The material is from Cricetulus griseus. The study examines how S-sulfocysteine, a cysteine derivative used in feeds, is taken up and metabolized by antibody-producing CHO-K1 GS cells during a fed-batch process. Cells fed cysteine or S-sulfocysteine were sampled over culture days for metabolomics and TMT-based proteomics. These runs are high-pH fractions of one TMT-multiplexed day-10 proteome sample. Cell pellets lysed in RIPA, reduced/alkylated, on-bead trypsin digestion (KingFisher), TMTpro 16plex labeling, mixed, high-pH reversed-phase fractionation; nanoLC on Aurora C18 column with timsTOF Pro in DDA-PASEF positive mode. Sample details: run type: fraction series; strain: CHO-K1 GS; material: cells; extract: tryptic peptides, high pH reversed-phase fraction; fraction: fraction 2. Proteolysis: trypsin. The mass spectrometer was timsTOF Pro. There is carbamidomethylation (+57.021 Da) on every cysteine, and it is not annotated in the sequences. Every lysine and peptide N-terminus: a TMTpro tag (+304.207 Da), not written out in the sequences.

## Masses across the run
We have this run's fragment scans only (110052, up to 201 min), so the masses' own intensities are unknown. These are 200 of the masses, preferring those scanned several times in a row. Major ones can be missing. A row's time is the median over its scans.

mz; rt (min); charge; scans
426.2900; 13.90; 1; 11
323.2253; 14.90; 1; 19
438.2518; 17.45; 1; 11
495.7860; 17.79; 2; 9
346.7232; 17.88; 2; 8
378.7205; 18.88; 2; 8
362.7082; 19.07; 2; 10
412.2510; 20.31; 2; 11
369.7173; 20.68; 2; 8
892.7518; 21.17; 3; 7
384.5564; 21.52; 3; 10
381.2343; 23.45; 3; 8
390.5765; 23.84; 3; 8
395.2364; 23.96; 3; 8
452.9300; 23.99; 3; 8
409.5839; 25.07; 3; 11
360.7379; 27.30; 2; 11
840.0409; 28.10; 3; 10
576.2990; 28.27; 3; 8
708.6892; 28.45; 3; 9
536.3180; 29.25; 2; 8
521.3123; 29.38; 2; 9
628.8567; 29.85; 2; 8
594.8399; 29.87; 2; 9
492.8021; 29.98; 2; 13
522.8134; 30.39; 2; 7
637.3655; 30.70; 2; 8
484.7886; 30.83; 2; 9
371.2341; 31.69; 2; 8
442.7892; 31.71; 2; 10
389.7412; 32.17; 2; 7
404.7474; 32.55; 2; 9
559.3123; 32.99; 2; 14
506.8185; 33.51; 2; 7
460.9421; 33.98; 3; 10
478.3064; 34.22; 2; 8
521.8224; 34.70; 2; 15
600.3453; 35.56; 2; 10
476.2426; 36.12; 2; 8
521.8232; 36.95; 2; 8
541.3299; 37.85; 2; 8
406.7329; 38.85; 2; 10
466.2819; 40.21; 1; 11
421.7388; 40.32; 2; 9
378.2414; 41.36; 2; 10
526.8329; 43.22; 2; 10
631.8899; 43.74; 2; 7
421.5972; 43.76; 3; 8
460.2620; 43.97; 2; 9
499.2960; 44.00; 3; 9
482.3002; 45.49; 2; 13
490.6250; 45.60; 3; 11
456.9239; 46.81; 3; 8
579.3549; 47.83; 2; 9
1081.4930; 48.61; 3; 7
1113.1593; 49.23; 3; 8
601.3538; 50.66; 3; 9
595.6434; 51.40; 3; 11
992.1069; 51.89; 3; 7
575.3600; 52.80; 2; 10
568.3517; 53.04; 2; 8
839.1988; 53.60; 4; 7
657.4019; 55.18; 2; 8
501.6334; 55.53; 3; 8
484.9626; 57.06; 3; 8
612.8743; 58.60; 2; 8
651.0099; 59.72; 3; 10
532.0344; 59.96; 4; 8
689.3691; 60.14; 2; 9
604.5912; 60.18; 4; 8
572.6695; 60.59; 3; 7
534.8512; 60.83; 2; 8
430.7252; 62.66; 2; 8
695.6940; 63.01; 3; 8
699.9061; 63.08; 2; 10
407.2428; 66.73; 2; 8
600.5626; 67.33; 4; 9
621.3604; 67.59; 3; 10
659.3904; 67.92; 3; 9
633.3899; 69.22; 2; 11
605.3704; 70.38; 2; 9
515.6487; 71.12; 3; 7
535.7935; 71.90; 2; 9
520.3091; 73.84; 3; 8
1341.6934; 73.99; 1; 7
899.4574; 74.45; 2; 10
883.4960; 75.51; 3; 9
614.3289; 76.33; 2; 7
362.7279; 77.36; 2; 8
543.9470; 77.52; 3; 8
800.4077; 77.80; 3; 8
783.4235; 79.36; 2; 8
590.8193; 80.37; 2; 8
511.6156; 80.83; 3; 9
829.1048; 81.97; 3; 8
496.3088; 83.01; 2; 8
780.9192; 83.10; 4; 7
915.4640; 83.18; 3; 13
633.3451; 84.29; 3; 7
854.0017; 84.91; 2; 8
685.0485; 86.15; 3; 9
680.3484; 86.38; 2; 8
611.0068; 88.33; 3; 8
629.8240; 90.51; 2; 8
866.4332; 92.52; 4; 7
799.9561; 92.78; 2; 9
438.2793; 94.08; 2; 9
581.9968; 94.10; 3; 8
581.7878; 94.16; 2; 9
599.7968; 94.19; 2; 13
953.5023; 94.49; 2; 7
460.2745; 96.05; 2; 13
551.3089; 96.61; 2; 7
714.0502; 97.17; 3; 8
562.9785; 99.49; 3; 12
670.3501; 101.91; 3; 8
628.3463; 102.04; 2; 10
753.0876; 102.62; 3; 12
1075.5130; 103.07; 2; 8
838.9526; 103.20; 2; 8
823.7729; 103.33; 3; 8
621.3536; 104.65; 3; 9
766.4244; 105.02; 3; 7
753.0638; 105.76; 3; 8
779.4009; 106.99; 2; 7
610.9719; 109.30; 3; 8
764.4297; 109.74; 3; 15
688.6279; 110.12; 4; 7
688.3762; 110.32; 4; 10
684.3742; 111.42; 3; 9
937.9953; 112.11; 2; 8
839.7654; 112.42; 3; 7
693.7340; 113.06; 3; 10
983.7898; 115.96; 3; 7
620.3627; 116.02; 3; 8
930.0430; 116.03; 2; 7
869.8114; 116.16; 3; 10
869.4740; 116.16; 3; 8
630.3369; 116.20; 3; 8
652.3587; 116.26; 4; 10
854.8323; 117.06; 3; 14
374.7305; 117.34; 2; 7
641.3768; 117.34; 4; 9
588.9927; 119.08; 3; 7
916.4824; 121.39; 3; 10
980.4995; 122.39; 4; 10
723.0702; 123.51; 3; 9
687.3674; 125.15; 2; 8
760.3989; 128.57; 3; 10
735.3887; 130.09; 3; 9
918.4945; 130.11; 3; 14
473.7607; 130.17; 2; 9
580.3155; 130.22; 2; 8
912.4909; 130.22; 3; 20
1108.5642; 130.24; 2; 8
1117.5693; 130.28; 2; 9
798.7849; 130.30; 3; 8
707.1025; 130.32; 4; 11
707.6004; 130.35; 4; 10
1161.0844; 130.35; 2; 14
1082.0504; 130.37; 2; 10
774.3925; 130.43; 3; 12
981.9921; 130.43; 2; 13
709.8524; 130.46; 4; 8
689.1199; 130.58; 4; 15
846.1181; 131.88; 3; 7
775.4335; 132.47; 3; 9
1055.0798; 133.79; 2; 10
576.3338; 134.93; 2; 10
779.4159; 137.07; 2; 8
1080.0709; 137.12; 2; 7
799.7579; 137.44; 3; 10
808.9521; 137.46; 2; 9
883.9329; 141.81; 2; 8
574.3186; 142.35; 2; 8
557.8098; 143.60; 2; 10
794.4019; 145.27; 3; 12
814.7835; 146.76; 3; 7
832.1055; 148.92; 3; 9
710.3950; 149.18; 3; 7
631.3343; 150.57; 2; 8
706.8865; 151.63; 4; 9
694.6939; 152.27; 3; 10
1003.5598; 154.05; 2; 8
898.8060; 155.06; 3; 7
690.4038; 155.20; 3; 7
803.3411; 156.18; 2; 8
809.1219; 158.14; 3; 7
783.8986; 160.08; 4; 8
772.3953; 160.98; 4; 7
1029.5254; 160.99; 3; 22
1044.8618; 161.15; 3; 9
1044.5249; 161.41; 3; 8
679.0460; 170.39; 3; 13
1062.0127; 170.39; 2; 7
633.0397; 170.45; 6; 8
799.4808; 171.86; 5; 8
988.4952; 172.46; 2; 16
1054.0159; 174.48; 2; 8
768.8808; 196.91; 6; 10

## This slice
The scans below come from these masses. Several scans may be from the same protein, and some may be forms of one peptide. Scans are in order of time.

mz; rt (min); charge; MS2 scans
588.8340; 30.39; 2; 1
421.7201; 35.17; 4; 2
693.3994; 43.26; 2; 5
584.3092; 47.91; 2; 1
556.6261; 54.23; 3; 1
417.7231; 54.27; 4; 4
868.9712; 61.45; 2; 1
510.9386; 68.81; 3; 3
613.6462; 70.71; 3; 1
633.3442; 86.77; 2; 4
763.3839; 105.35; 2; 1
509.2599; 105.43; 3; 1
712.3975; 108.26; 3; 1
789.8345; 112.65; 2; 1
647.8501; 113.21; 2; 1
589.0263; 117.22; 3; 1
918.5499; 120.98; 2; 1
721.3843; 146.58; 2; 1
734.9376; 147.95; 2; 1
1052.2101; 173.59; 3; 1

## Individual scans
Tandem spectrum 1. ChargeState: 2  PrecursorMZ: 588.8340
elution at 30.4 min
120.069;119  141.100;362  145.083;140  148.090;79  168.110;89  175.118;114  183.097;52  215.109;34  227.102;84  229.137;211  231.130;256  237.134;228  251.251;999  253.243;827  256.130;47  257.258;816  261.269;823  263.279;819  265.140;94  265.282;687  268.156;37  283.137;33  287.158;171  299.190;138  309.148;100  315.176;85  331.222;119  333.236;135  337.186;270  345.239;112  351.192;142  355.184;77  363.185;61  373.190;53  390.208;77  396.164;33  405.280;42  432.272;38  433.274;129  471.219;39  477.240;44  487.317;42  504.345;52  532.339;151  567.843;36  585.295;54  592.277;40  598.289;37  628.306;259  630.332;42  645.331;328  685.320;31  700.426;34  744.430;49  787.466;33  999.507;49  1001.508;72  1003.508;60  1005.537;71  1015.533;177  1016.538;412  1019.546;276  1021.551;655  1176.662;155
Fragment matches: 175.118 [y1], 390.208 [y3], 477.240 [y4], 645.331 [y6], 433.274 [b1], 532.339 [b2], 700.426 [b4], 787.466 [b5], 628.306 [y6-NH3], 405.280 [a1], 504.345 [a2], 1176.662 [prec]
Sequences that fit:
1) QVPASSQR | 70%
Source protein: Protein CUSTOS (CUNH12orf43, A0A9J7FZM6), if the peptide is right

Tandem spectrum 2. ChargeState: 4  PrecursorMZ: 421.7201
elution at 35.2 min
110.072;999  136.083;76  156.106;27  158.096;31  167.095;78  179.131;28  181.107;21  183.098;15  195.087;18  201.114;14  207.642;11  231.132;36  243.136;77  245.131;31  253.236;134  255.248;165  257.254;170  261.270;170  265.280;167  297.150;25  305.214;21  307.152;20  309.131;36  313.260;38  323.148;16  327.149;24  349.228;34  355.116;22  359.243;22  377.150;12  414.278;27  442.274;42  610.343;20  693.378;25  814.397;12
Fragment matches: 359.243 [y3], 610.343 [y6], 442.274 [b1], 814.397 [b5], 693.378 [y7-CH4SO], 414.278 [a1], 195.087 [GH internal], 323.148 [GGHA internal], 110.072 [imm(H)], 305.214 [whole tag]
Sequences that fit:
1) HEAGDIM[Oxidation]GGHAIR | 90%
Source protein: Cathepsin B (Ctsb, G3H0L9)

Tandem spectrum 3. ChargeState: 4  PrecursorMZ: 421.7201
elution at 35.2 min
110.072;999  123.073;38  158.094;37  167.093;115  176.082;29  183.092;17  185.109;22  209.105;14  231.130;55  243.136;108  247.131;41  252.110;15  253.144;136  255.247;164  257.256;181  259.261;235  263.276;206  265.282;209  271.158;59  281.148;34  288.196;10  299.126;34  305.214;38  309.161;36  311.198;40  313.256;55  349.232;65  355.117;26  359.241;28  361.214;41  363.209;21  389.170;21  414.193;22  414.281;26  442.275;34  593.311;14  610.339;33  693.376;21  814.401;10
The same precursor as scan 2 and at about the same time. Shared peaks include that scan's b1, b5, y3 and y6.
Fragment matches: 359.241 [y3], 185.109 [y5^3], 610.339 [y6], 442.275 [b1], 814.401 [b5], 158.094 [y1-NH3], 593.311 [y6-NH3], 693.376 [y7-CH4SO], 414.281 [a1], 252.110 [GGH internal], 110.072 [imm(H)], 305.214 [whole tag]
Sequences that fit:
1) HEAGDIM[Oxidation]GGHAIR | 90%
Source protein: Cathepsin B (Ctsb, G3H0L9)

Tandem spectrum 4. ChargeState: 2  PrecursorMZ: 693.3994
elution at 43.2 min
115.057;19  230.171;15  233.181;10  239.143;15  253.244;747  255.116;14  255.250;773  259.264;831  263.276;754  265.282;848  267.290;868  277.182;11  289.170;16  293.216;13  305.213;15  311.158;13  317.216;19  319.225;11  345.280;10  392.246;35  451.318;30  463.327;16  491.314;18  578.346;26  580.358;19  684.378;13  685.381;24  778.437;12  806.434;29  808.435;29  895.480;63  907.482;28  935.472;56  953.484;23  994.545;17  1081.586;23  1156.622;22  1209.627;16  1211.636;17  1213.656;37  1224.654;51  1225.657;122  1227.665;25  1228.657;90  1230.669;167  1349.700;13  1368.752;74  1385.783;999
Fragment matches: 451.318 [y1], 580.358 [y2], 895.480 [y5], 994.545 [y6], 392.246 [b1], 491.314 [b2], 578.346 [b3], 806.434 [b5], 935.472 [b6], 778.437 [a5], 907.482 [a6], 1385.783 [prec], 305.213 [whole tag]
Sequences that fit:
1) SVSNNEK | 70%
Source protein: Cathepsin B (Ctsb, G3H0L9), if the peptide is right

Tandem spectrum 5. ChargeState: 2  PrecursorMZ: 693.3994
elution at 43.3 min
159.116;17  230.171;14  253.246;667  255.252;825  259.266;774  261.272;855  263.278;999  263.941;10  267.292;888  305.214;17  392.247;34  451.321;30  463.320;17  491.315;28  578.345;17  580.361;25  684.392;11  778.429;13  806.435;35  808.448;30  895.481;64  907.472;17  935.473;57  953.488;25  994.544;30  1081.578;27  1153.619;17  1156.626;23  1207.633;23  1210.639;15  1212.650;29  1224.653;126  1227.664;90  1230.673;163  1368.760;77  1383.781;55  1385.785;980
Fragment matches: 451.321 [y1], 580.361 [y2], 808.448 [y4], 895.481 [y5], 994.544 [y6], 392.247 [b1], 491.315 [b2], 578.345 [b3], 806.435 [b5], 935.473 [b6], 463.320 [a2], 684.392 [prec-H2O^2], 1385.785 [prec], 305.214 [whole tag]
Sequences that fit:
1) SVSNNEK | 80%
Source protein: Cathepsin B (Ctsb, G3H0L9), if the peptide is right

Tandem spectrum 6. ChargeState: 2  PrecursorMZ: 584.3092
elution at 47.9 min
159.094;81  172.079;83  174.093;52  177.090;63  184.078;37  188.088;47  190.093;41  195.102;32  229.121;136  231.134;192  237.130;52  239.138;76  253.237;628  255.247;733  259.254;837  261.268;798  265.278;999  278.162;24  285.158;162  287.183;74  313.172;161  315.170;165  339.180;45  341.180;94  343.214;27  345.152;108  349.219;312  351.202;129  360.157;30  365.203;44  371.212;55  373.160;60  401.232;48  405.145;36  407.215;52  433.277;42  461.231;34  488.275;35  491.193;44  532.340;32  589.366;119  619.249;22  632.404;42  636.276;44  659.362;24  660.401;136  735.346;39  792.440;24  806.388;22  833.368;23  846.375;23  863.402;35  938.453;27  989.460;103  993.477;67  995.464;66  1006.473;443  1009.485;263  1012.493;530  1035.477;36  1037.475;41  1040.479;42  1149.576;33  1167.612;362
Fragment matches: 636.276 [y6], 735.346 [y7], 806.388 [y8], 433.277 [b2], 532.340 [b3], 589.366 [b4], 660.401 [b5], 360.157 [y3-NH3], 491.193 [y4-NH3], 619.249 [y6-NH3], 632.404 [a5], 1167.612 [prec]
Sequences that fit:
1) GAVGAMSDR | 75%
Source protein: Cathepsin B (Ctsb, G3H0L9), if the peptide is right

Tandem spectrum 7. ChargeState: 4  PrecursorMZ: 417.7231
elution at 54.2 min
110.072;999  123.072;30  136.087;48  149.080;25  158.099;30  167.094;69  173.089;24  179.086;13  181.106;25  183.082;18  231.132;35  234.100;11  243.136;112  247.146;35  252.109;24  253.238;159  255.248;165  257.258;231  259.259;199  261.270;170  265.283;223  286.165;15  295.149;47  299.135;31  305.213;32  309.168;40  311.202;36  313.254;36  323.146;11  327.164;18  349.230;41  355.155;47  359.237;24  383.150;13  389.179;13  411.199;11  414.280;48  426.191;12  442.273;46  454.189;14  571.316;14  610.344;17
Relative to scan 2, the neutral mass is about 15.99 Da lighter. Shared peaks include scan 2's b1, y3 and y6.
Fragment matches: 359.237 [y3], 610.344 [y6], 442.273 [b1], 571.316 [b2], 286.165 [b2^2], 414.280 [a1], 252.109 [GGH internal], 323.146 [GGHA internal], 383.150 [MGGH internal], 110.072 [imm(H)], 305.213 [whole tag]
Sequences that fit:
1) HEAGDIMGGHAIR | 90%
Source protein: Cathepsin B (Ctsb, G3H0L9)

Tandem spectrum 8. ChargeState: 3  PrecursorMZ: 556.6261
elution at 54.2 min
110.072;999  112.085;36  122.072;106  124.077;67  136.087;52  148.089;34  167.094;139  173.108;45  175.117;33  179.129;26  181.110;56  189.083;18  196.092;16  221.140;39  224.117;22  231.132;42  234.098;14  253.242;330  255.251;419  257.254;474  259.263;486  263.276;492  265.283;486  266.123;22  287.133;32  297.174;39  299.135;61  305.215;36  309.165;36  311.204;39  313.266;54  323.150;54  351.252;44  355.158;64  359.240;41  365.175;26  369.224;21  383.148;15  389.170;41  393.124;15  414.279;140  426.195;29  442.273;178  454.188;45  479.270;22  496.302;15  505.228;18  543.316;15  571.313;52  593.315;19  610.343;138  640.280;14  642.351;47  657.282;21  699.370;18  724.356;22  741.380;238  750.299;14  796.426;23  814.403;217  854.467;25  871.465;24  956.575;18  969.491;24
The same neutral mass as scan 7, in a different charge state and at about the same time. The peaks in common include scan 7's b1, b2, y3 and y6.
Fragment matches: 175.117 [y1], 359.240 [y3], 496.302 [y4], 610.343 [y6], 741.380 [y7], 854.467 [y8], 969.491 [y9], 442.273 [b1], 571.313 [b2], 642.351 [b3], 699.370 [b4], 814.403 [b5], 479.270 [y4-NH3], 593.315 [y6-NH3], 724.356 [y7-NH3], 414.279 [a1], 543.316 [a2], 266.123 [GHA internal], 383.148 [MGGH internal], 110.072 [imm(H)], 305.215 [whole tag]
Sequences that fit:
1) HEAGDIMGGHAIR | 99%
Source protein: Cathepsin B (Ctsb, G3H0L9)

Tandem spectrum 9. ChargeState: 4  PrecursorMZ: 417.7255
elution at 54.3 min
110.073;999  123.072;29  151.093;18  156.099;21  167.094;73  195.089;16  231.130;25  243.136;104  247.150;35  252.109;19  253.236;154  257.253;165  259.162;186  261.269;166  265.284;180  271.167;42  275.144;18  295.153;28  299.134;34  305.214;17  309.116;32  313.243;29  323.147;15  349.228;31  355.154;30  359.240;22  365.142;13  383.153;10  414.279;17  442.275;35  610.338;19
Same precursor as scan 7 and at about the same time. Recurring here: scan 7's b1, y3 and y6.
Fragment matches: 359.240 [y3], 610.338 [y6], 275.144 [y11^4], 442.275 [b1], 414.279 [a1], 167.094 [GH-CO internal], 195.089 [GH internal], 252.109 [GGH internal], 323.147 [GGHA internal], 110.073 [imm(H)], 305.214 [whole tag]
Sequences that fit:
1) HEAGDIMGGHAIR | 90%
Source protein: Cathepsin B (Ctsb, G3H0L9)

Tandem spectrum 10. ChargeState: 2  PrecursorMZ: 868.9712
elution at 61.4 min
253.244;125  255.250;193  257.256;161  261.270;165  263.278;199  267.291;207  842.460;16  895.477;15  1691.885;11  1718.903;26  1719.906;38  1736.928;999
Fragment matches: 895.477 [y5], 842.460 [b5], 1736.928 [prec]
Sequences that fit:
1) TSYSVSNNEK | 60%
Source protein: Cathepsin B (Ctsb, G3H0L9), if the peptide is right

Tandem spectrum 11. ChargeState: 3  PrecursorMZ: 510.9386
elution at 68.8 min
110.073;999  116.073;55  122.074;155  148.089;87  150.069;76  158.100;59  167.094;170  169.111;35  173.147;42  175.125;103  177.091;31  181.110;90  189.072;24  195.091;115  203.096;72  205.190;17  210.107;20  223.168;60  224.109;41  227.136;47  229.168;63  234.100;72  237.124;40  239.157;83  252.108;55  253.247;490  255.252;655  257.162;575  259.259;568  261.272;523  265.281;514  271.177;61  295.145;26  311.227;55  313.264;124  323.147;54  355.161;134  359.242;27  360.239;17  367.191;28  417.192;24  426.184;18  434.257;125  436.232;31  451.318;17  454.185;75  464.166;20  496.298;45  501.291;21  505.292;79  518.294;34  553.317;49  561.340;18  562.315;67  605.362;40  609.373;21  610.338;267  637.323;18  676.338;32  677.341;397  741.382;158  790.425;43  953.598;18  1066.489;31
Compared with scan 8, the neutral mass is about 137.06 Da lighter. Shared peaks include scan 8's y3, y4, y6 and y7. Moved by the same mass: scan 8's b2 to 434.257 (b1 here), b3 to 505.292 (b2 here), b4 to 562.315 (b3 here), b5 to 677.341 (b4 here).
Fragment matches: 359.242 [y3], 496.298 [y4], 553.317 [y5], 610.338 [y6], 741.382 [y7], 434.257 [b1], 505.292 [b2], 562.315 [b3], 677.341 [b4], 790.425 [b5], 271.177 [y2-NH3], 252.108 [GGH internal], 323.147 [GGHA internal], 110.073 [imm(H)]
Sequences that fit:
1) EAGDIMGGHAIR | 99%
Source protein: Cathepsin B (Ctsb, G3H0L9)

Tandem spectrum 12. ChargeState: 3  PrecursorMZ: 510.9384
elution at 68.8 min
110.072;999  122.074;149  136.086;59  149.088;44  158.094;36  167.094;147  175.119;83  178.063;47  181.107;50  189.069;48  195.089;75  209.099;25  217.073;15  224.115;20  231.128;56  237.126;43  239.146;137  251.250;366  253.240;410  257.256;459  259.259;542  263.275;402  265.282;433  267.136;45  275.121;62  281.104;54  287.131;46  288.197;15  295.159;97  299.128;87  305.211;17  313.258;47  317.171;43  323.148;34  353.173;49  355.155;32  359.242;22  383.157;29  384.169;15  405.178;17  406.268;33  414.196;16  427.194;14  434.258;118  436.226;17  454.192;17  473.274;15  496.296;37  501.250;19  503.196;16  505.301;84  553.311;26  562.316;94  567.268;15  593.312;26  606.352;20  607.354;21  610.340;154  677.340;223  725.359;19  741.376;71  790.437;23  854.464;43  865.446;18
Same precursor as scan 11 and at about the same time. The peaks in common include that scan's b3, b4, b5, y3, y4, y5, y6 and y7.
Fragment matches: 175.119 [y1], 359.242 [y3], 496.296 [y4], 553.311 [y5], 610.340 [y6], 741.376 [y7], 854.464 [y8], 434.258 [b1], 505.301 [b2], 562.316 [b3], 677.340 [b4], 790.437 [b5], 158.094 [y1-NH3], 593.312 [y6-NH3], 406.268 [a1], 323.148 [GGHA internal], 110.072 [imm(H)]
Sequences that fit:
1) EAGDIMGGHAIR | 99%
Source protein: Cathepsin B (Ctsb, G3H0L9)

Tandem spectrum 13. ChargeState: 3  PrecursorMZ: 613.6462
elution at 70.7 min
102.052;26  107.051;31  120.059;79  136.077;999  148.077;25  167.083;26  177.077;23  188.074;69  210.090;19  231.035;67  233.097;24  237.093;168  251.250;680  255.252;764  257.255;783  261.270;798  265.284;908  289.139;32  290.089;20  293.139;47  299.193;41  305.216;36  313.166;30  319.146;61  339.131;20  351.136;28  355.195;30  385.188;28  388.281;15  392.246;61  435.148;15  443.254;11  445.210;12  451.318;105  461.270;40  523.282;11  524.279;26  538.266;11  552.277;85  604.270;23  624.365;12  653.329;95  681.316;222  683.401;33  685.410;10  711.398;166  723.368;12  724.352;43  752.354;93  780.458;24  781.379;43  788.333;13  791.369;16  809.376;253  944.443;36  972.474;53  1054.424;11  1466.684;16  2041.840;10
Fragment matches: 451.318 [y1], 683.401 [y3], 780.458 [y4], 724.352 [y10^2], 392.246 [b1], 552.277 [b2], 681.316 [b3], 752.354 [b4], 809.376 [b5], 791.369 [b5-H2O], 524.279 [a2], 653.329 [a3], 781.379 [a5], 136.077 [imm(Y)], 305.216 [whole tag]
Sequences that fit:
1) SCEAGYSPS[Dehydrated]YK | 75%
2) SCEAGYS[Dehydrated]PSYK | 10%
The site of the modification is ambiguous.
Source protein: Cathepsin B (Ctsb, G3H0L9)

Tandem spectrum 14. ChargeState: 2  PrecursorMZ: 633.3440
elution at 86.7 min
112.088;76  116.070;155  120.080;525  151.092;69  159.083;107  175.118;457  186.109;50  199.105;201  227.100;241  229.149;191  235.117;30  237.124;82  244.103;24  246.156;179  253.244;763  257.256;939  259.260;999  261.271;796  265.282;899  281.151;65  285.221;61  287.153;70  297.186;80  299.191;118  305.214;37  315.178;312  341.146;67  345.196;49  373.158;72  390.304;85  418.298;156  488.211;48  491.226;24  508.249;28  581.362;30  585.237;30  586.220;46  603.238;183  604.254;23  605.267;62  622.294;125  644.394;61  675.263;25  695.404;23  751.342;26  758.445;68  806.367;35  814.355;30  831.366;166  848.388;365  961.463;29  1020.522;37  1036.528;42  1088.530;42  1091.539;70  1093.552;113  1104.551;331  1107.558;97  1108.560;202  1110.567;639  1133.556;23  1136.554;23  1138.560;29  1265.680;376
Fragment matches: 175.118 [y1], 246.156 [y2], 508.249 [y4], 622.294 [y5], 751.342 [y6], 848.388 [y7], 418.298 [b1], 644.394 [b3], 758.445 [b4], 1020.522 [b6], 491.226 [y4-NH3], 605.267 [y5-NH3], 831.366 [y7-NH3], 390.304 [a1], 1265.680 [prec], 341.146 [PEN internal], 488.211 [PENF internal], 603.238 [PENFD internal], 112.088 [imm(R-NH3)], 120.080 [imm(F)], 305.214 [whole tag]
Sequences that fit:
1) LPENFDAR | 99%
Source protein: Cathepsin B (Ctsb, G3H0L9)

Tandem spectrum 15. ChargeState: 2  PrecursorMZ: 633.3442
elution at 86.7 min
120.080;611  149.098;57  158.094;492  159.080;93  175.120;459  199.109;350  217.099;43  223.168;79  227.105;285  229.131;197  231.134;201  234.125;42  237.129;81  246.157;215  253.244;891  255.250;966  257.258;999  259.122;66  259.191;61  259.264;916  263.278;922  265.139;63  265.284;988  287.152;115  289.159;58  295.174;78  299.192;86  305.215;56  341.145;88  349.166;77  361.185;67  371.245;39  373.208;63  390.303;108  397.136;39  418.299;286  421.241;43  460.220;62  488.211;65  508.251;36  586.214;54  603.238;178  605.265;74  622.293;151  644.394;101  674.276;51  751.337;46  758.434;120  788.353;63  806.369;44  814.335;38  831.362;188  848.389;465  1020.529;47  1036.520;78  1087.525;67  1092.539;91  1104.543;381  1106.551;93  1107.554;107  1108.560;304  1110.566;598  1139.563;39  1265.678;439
The same precursor as scan 14 and at about the same time. The peaks in common include that scan's b4, b6, y1, y2, y4, y5, y6 and y7.
Fragment matches: 175.120 [y1], 246.157 [y2], 361.185 [y3], 508.251 [y4], 622.293 [y5], 751.337 [y6], 848.389 [y7], 418.299 [b1], 644.394 [b3], 758.434 [b4], 1020.529 [b6], 158.094 [y1-NH3], 229.131 [y2-NH3], 605.265 [y5-NH3], 831.362 [y7-NH3], 390.303 [a1], 1265.678 [prec], 341.145 [PEN internal], 488.211 [PENF internal], 603.238 [PENFD internal], 674.276 [PENFDA internal], 120.080 [imm(F)], 305.215 [whole tag]
Sequences that fit:
1) LPENFDAR | 99%
Source protein: Cathepsin B (Ctsb, G3H0L9)

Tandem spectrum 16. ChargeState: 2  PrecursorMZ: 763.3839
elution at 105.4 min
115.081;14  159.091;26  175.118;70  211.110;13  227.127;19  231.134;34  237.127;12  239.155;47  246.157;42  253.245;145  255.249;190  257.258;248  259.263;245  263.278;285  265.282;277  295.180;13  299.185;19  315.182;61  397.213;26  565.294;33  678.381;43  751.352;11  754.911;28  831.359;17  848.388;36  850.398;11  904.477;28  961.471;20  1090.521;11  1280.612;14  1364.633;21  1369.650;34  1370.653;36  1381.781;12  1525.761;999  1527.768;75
Compared with scan 15, the neutral mass is about 260.08 Da heavier. Recurring here: that scan's y1, y2 and y7. Shifted by that mass: that scan's b1 to 678.381 (b3 here), b3 to 904.477 (b5 here), b6 to 1280.612 (b8 here).
Fragment matches: 175.118 [y1], 246.157 [y2], 848.388 [y7], 961.471 [y8], 1090.521 [y9], 565.294 [b2], 678.381 [b3], 904.477 [b5], 1280.612 [b8], 831.359 [y7-NH3], 1525.761 [prec]
Sequences that fit:
1) MELPENFDAR | 90%
Source protein: Cathepsin B (Ctsb, G3H0L9)

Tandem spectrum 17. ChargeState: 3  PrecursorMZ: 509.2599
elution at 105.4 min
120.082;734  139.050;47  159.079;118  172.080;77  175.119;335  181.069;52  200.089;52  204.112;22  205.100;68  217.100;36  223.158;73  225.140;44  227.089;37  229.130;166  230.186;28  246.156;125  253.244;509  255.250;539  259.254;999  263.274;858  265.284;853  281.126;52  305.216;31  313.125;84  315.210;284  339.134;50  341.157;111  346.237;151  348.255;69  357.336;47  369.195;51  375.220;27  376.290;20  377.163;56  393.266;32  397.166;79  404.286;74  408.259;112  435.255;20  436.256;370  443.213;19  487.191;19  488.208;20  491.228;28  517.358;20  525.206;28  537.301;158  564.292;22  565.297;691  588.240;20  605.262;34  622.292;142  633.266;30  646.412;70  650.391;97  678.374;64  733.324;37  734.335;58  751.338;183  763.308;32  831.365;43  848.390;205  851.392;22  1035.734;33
Same neutral mass as scan 16, at another charge and at about the same time. The peaks in common include that scan's b2, y1, y2 and y7.
Fragment matches: 175.119 [y1], 246.156 [y2], 622.292 [y5], 751.338 [y6], 848.390 [y7], 436.256 [b1], 565.297 [b2], 229.130 [y2-NH3], 491.228 [y4-NH3], 605.262 [y5-NH3], 733.324 [y6-H2O], 831.365 [y7-NH3], 408.259 [a1], 537.301 [a2], 650.391 [a3], 120.082 [imm(F)], 305.216 [whole tag]
Sequences that fit:
1) MELPENFDAR | 99%
Source protein: Cathepsin B (Ctsb, G3H0L9)

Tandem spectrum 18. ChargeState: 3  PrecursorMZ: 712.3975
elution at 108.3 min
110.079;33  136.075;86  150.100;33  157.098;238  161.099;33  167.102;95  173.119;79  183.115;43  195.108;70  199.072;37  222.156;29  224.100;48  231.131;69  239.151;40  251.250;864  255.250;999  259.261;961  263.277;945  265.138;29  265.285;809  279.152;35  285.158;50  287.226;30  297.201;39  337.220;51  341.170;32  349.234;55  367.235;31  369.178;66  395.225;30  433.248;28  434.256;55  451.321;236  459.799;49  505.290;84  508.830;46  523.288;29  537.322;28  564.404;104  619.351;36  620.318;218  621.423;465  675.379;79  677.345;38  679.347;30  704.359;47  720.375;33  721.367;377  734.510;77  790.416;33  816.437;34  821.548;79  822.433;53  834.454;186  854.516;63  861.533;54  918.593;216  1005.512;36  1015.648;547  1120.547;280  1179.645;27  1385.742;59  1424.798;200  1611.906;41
Fragment matches: 451.321 [y1], 564.404 [y2], 621.423 [y3], 734.510 [y4], 821.548 [y5], 918.593 [y6], 459.799 [y6^2], 1015.648 [y7], 434.256 [b1], 505.290 [b2], 620.318 [b3], 721.367 [b4], 834.454 [b5], 1005.512 [b7], 1120.547 [b8], 816.437 [b5-H2O], 285.158 [ING internal], 395.225 [PPSL internal]
Sequences that fit:
1) EADTINGDPPSLGIK | 99%
Source protein: Protein CUSTOS (CUNH12orf43, A0A9J7FZM6)

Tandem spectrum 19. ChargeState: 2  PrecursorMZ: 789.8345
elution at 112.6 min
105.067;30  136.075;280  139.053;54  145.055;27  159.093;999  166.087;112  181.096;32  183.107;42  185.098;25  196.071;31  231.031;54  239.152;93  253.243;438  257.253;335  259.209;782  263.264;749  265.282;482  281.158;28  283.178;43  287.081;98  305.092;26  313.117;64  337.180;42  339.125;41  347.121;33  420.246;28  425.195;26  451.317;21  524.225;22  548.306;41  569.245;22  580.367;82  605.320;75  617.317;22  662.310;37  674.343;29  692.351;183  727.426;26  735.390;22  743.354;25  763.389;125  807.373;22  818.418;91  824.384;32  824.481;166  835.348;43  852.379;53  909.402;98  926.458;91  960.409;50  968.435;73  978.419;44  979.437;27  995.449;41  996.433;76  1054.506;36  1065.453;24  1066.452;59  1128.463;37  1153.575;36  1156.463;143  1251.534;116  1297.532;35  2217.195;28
Fragment matches: 166.087 [y1], 605.320 [b3], 692.351 [b4], 852.379 [b5], 909.402 [b6], 996.433 [b7], 1156.463 [b8], 674.343 [b4-H2O], 835.348 [b5-NH3], 978.419 [b7-H2O], 824.384 [a5], 968.435 [a7], 1128.463 [a8], 287.081 [GSC-H2O internal], 305.092 [GSC internal], 159.093 [imm(W)]
Sequences that fit:
1) DQGSCGSCWAF | 99%
Source protein: Cathepsin B (Ctsb, G3H0L9)

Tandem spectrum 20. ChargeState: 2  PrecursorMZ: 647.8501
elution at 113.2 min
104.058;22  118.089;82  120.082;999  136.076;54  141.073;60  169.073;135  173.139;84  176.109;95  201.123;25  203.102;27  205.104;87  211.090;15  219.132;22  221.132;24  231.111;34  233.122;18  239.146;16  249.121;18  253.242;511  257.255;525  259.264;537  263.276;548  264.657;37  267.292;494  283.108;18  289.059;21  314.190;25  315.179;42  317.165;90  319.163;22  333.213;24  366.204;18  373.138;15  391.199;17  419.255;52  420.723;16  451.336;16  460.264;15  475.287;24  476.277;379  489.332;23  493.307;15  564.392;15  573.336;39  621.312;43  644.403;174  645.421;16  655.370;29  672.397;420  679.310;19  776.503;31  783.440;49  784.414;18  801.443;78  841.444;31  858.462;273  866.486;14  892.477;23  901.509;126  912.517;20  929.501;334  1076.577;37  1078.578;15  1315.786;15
Fragment matches: 219.132 [y2], 366.204 [y3], 419.255 [b1], 476.277 [b2], 573.336 [b3], 672.397 [b4], 801.443 [b5], 858.462 [b6], 929.501 [b7], 1076.577 [b8], 201.123 [y2-H2O], 655.370 [b4-NH3], 783.440 [b5-H2O], 784.414 [b5-NH3], 841.444 [b6-NH3], 644.403 [a4], 901.509 [a7], 120.082 [imm(F)]
Sequences that fit:
1) NGPVEGAFTV | 99%
Source protein: Cathepsin B (Ctsb, G3H0L9)

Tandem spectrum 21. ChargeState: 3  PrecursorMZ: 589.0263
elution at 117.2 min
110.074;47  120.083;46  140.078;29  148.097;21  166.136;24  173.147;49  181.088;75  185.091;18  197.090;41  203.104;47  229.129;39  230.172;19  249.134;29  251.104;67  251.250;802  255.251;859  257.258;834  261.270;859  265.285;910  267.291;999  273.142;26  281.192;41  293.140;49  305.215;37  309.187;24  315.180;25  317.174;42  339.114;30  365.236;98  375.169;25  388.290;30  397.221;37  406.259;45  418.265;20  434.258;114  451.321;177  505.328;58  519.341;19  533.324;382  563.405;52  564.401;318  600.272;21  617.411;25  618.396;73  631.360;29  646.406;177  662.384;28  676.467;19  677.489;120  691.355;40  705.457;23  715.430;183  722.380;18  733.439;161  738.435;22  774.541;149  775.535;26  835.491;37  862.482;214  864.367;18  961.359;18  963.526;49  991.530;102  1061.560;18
Fragment matches: 451.321 [y1], 564.401 [y2], 677.489 [y3], 774.541 [y4], 434.258 [b1], 533.324 [b2], 646.406 [b3], 733.439 [b4], 862.482 [b5], 991.530 [b6], 715.430 [b4-H2O], 406.259 [a1], 505.328 [a2], 963.526 [a6], 305.215 [whole tag]
Sequences that fit:
1) EVLSEEPILK | 99%
Source protein: xanthine dehydrogenase (I79_014624, G3HUL2)

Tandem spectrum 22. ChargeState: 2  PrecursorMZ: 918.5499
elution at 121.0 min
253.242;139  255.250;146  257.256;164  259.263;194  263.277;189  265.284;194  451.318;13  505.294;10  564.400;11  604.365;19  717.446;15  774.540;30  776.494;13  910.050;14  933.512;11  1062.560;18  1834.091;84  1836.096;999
Relative to scan 21, this peptide measures about 71.03 Da heavier. Recurring here: that scan's y1, y2 and y4. Moved by the same mass: scan 21's b1 to 505.294 (b2 here), b2 to 604.365 (b3 here), b3 to 717.446 (b4 here), b5 to 933.512 (b6 here), b6 to 1062.560 (b7 here).
Fragment matches: 451.318 [y1], 564.400 [y2], 774.540 [y4], 505.294 [b2], 604.365 [b3], 717.446 [b4], 933.512 [b6], 1062.560 [b7], 1836.096 [prec]
Sequences that fit:
1) AEVLSEEPILK | 90%
Source protein: xanthine dehydrogenase (I79_014624, G3HUL2)

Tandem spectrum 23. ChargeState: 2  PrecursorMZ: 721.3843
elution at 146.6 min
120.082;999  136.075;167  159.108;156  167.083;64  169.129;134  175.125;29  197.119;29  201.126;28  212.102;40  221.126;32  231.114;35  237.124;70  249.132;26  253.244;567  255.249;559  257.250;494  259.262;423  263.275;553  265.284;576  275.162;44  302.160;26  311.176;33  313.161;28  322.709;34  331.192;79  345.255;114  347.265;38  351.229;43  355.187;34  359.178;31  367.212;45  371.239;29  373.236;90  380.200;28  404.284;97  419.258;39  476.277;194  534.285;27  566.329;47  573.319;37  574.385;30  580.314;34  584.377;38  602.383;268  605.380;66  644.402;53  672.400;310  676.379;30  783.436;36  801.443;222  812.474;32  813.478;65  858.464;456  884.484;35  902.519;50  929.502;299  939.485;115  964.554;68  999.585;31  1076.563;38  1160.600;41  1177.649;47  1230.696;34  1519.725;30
Compared with scan 20, the neutral mass is about 147.07 Da heavier. Shared peaks include scan 20's b1, b2, b4, b5, b6, b7 and b8.
Fragment matches: 419.258 [b1], 476.277 [b2], 672.400 [b4], 801.443 [b5], 858.464 [b6], 929.502 [b7], 1076.563 [b8], 783.436 [b5-H2O], 1160.600 [b9-NH3], 644.402 [a4], 120.082 [imm(F)]
Sequences that fit:
1) NGPVEGAFTVF | 99%
Source protein: Cathepsin B (Ctsb, G3H0L9)

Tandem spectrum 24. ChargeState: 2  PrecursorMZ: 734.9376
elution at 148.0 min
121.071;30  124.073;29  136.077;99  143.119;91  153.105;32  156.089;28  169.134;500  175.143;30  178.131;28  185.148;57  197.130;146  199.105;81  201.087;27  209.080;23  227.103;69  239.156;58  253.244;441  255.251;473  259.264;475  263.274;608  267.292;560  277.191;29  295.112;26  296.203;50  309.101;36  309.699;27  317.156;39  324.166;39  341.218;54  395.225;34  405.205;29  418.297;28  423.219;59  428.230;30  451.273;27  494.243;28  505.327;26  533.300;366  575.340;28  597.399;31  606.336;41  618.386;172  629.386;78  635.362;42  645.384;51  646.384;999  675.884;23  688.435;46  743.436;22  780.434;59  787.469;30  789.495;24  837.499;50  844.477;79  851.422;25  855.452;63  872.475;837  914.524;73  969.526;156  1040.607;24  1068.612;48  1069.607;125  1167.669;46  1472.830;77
Fragment matches: 597.399 [y6], 533.300 [b2], 646.384 [b3], 743.436 [b4], 872.475 [b5], 969.526 [b6], 1068.612 [b7], 1167.669 [b8], 855.452 [b5-NH3], 618.386 [a3], 1040.607 [a7]
Sequences that fit:
1) NNIPEPVVIGI | 98%
Source protein: xanthine dehydrogenase (I79_014624, G3HUL2)

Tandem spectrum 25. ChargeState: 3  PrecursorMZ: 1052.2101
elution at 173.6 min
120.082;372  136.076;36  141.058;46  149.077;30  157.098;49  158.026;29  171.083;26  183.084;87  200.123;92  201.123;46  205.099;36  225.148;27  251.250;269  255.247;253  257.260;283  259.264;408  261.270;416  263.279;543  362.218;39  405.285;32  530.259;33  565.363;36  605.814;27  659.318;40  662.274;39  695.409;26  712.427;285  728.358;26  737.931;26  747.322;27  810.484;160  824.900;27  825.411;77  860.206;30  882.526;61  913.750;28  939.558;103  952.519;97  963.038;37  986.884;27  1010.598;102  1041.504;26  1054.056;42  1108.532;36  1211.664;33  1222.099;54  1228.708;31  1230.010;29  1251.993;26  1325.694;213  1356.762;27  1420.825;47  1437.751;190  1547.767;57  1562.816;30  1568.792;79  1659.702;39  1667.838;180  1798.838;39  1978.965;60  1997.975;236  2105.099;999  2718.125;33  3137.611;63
Fragment matches: 565.363 [y2], 712.427 [y3], 939.558 [y5], 1010.598 [y6], 1228.708 [y8], 1356.762 [y9], 952.519 [b6], 1437.751 [b10], 1667.838 [b12], 1798.838 [b13], 1997.975 [b15], 695.409 [y3-NH3], 1211.664 [y8-NH3], 120.082 [imm(F)]
Sequences that fit:
1) VCVFAAQEDLETMQAFAQVFNK | 90%
Source protein: xanthine dehydrogenase (I79_014624, G3HUL2)

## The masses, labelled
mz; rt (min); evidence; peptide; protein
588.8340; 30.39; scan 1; QVPASSQR (uncertain); CUNH12orf43, if the peptide is right
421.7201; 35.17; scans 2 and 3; HEAGDIM[Oxidation]GGHAIR; Ctsb
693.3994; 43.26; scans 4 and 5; SVSNNEK (uncertain); Ctsb, if the peptide is right
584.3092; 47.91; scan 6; GAVGAMSDR (uncertain); Ctsb, if the peptide is right
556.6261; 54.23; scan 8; HEAGDIMGGHAIR; Ctsb
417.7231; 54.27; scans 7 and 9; HEAGDIMGGHAIR; Ctsb
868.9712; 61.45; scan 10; TSYSVSNNEK (uncertain); Ctsb, if the peptide is right
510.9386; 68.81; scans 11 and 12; EAGDIMGGHAIR; Ctsb
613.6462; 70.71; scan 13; SCEAGYSPS[Dehydrated]YK (site uncertain); Ctsb
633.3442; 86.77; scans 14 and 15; LPENFDAR; Ctsb
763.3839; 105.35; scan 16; MELPENFDAR; Ctsb
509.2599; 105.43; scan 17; MELPENFDAR; Ctsb
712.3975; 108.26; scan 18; EADTINGDPPSLGIK; CUNH12orf43
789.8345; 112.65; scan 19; DQGSCGSCWAF; Ctsb
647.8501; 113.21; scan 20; NGPVEGAFTV; Ctsb
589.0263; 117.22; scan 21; EVLSEEPILK; xanthine dehydrogenase (G3HUL2)
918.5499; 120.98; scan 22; AEVLSEEPILK; xanthine dehydrogenase (G3HUL2)
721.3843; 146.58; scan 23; NGPVEGAFTVF; Ctsb
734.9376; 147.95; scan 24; NNIPEPVVIGI; xanthine dehydrogenase (G3HUL2)
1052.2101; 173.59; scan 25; VCVFAAQEDLETMQAFAQVFNK; xanthine dehydrogenase (G3HUL2)

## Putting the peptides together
- Scans 2, 3, 7, 8, 9, 11, 12, 13, 14, 15, 16, 17, 19, 20 and 23: 8 peptides of Cathepsin B (Ctsb, G3H0L9). These scans cover residues 78-87, 101-111, 210-220, 246-256 and 269-281 of its 339 residues. Scans 4, 5, 6 and 10 may belong here too.
- Scans 21, 22, 24 and 25: 4 peptides of xanthine dehydrogenase (I79_014624, G3HUL2). These scans cover residues 2924-2945, 3114-3124 and 3186-3196 of its 3236 residues.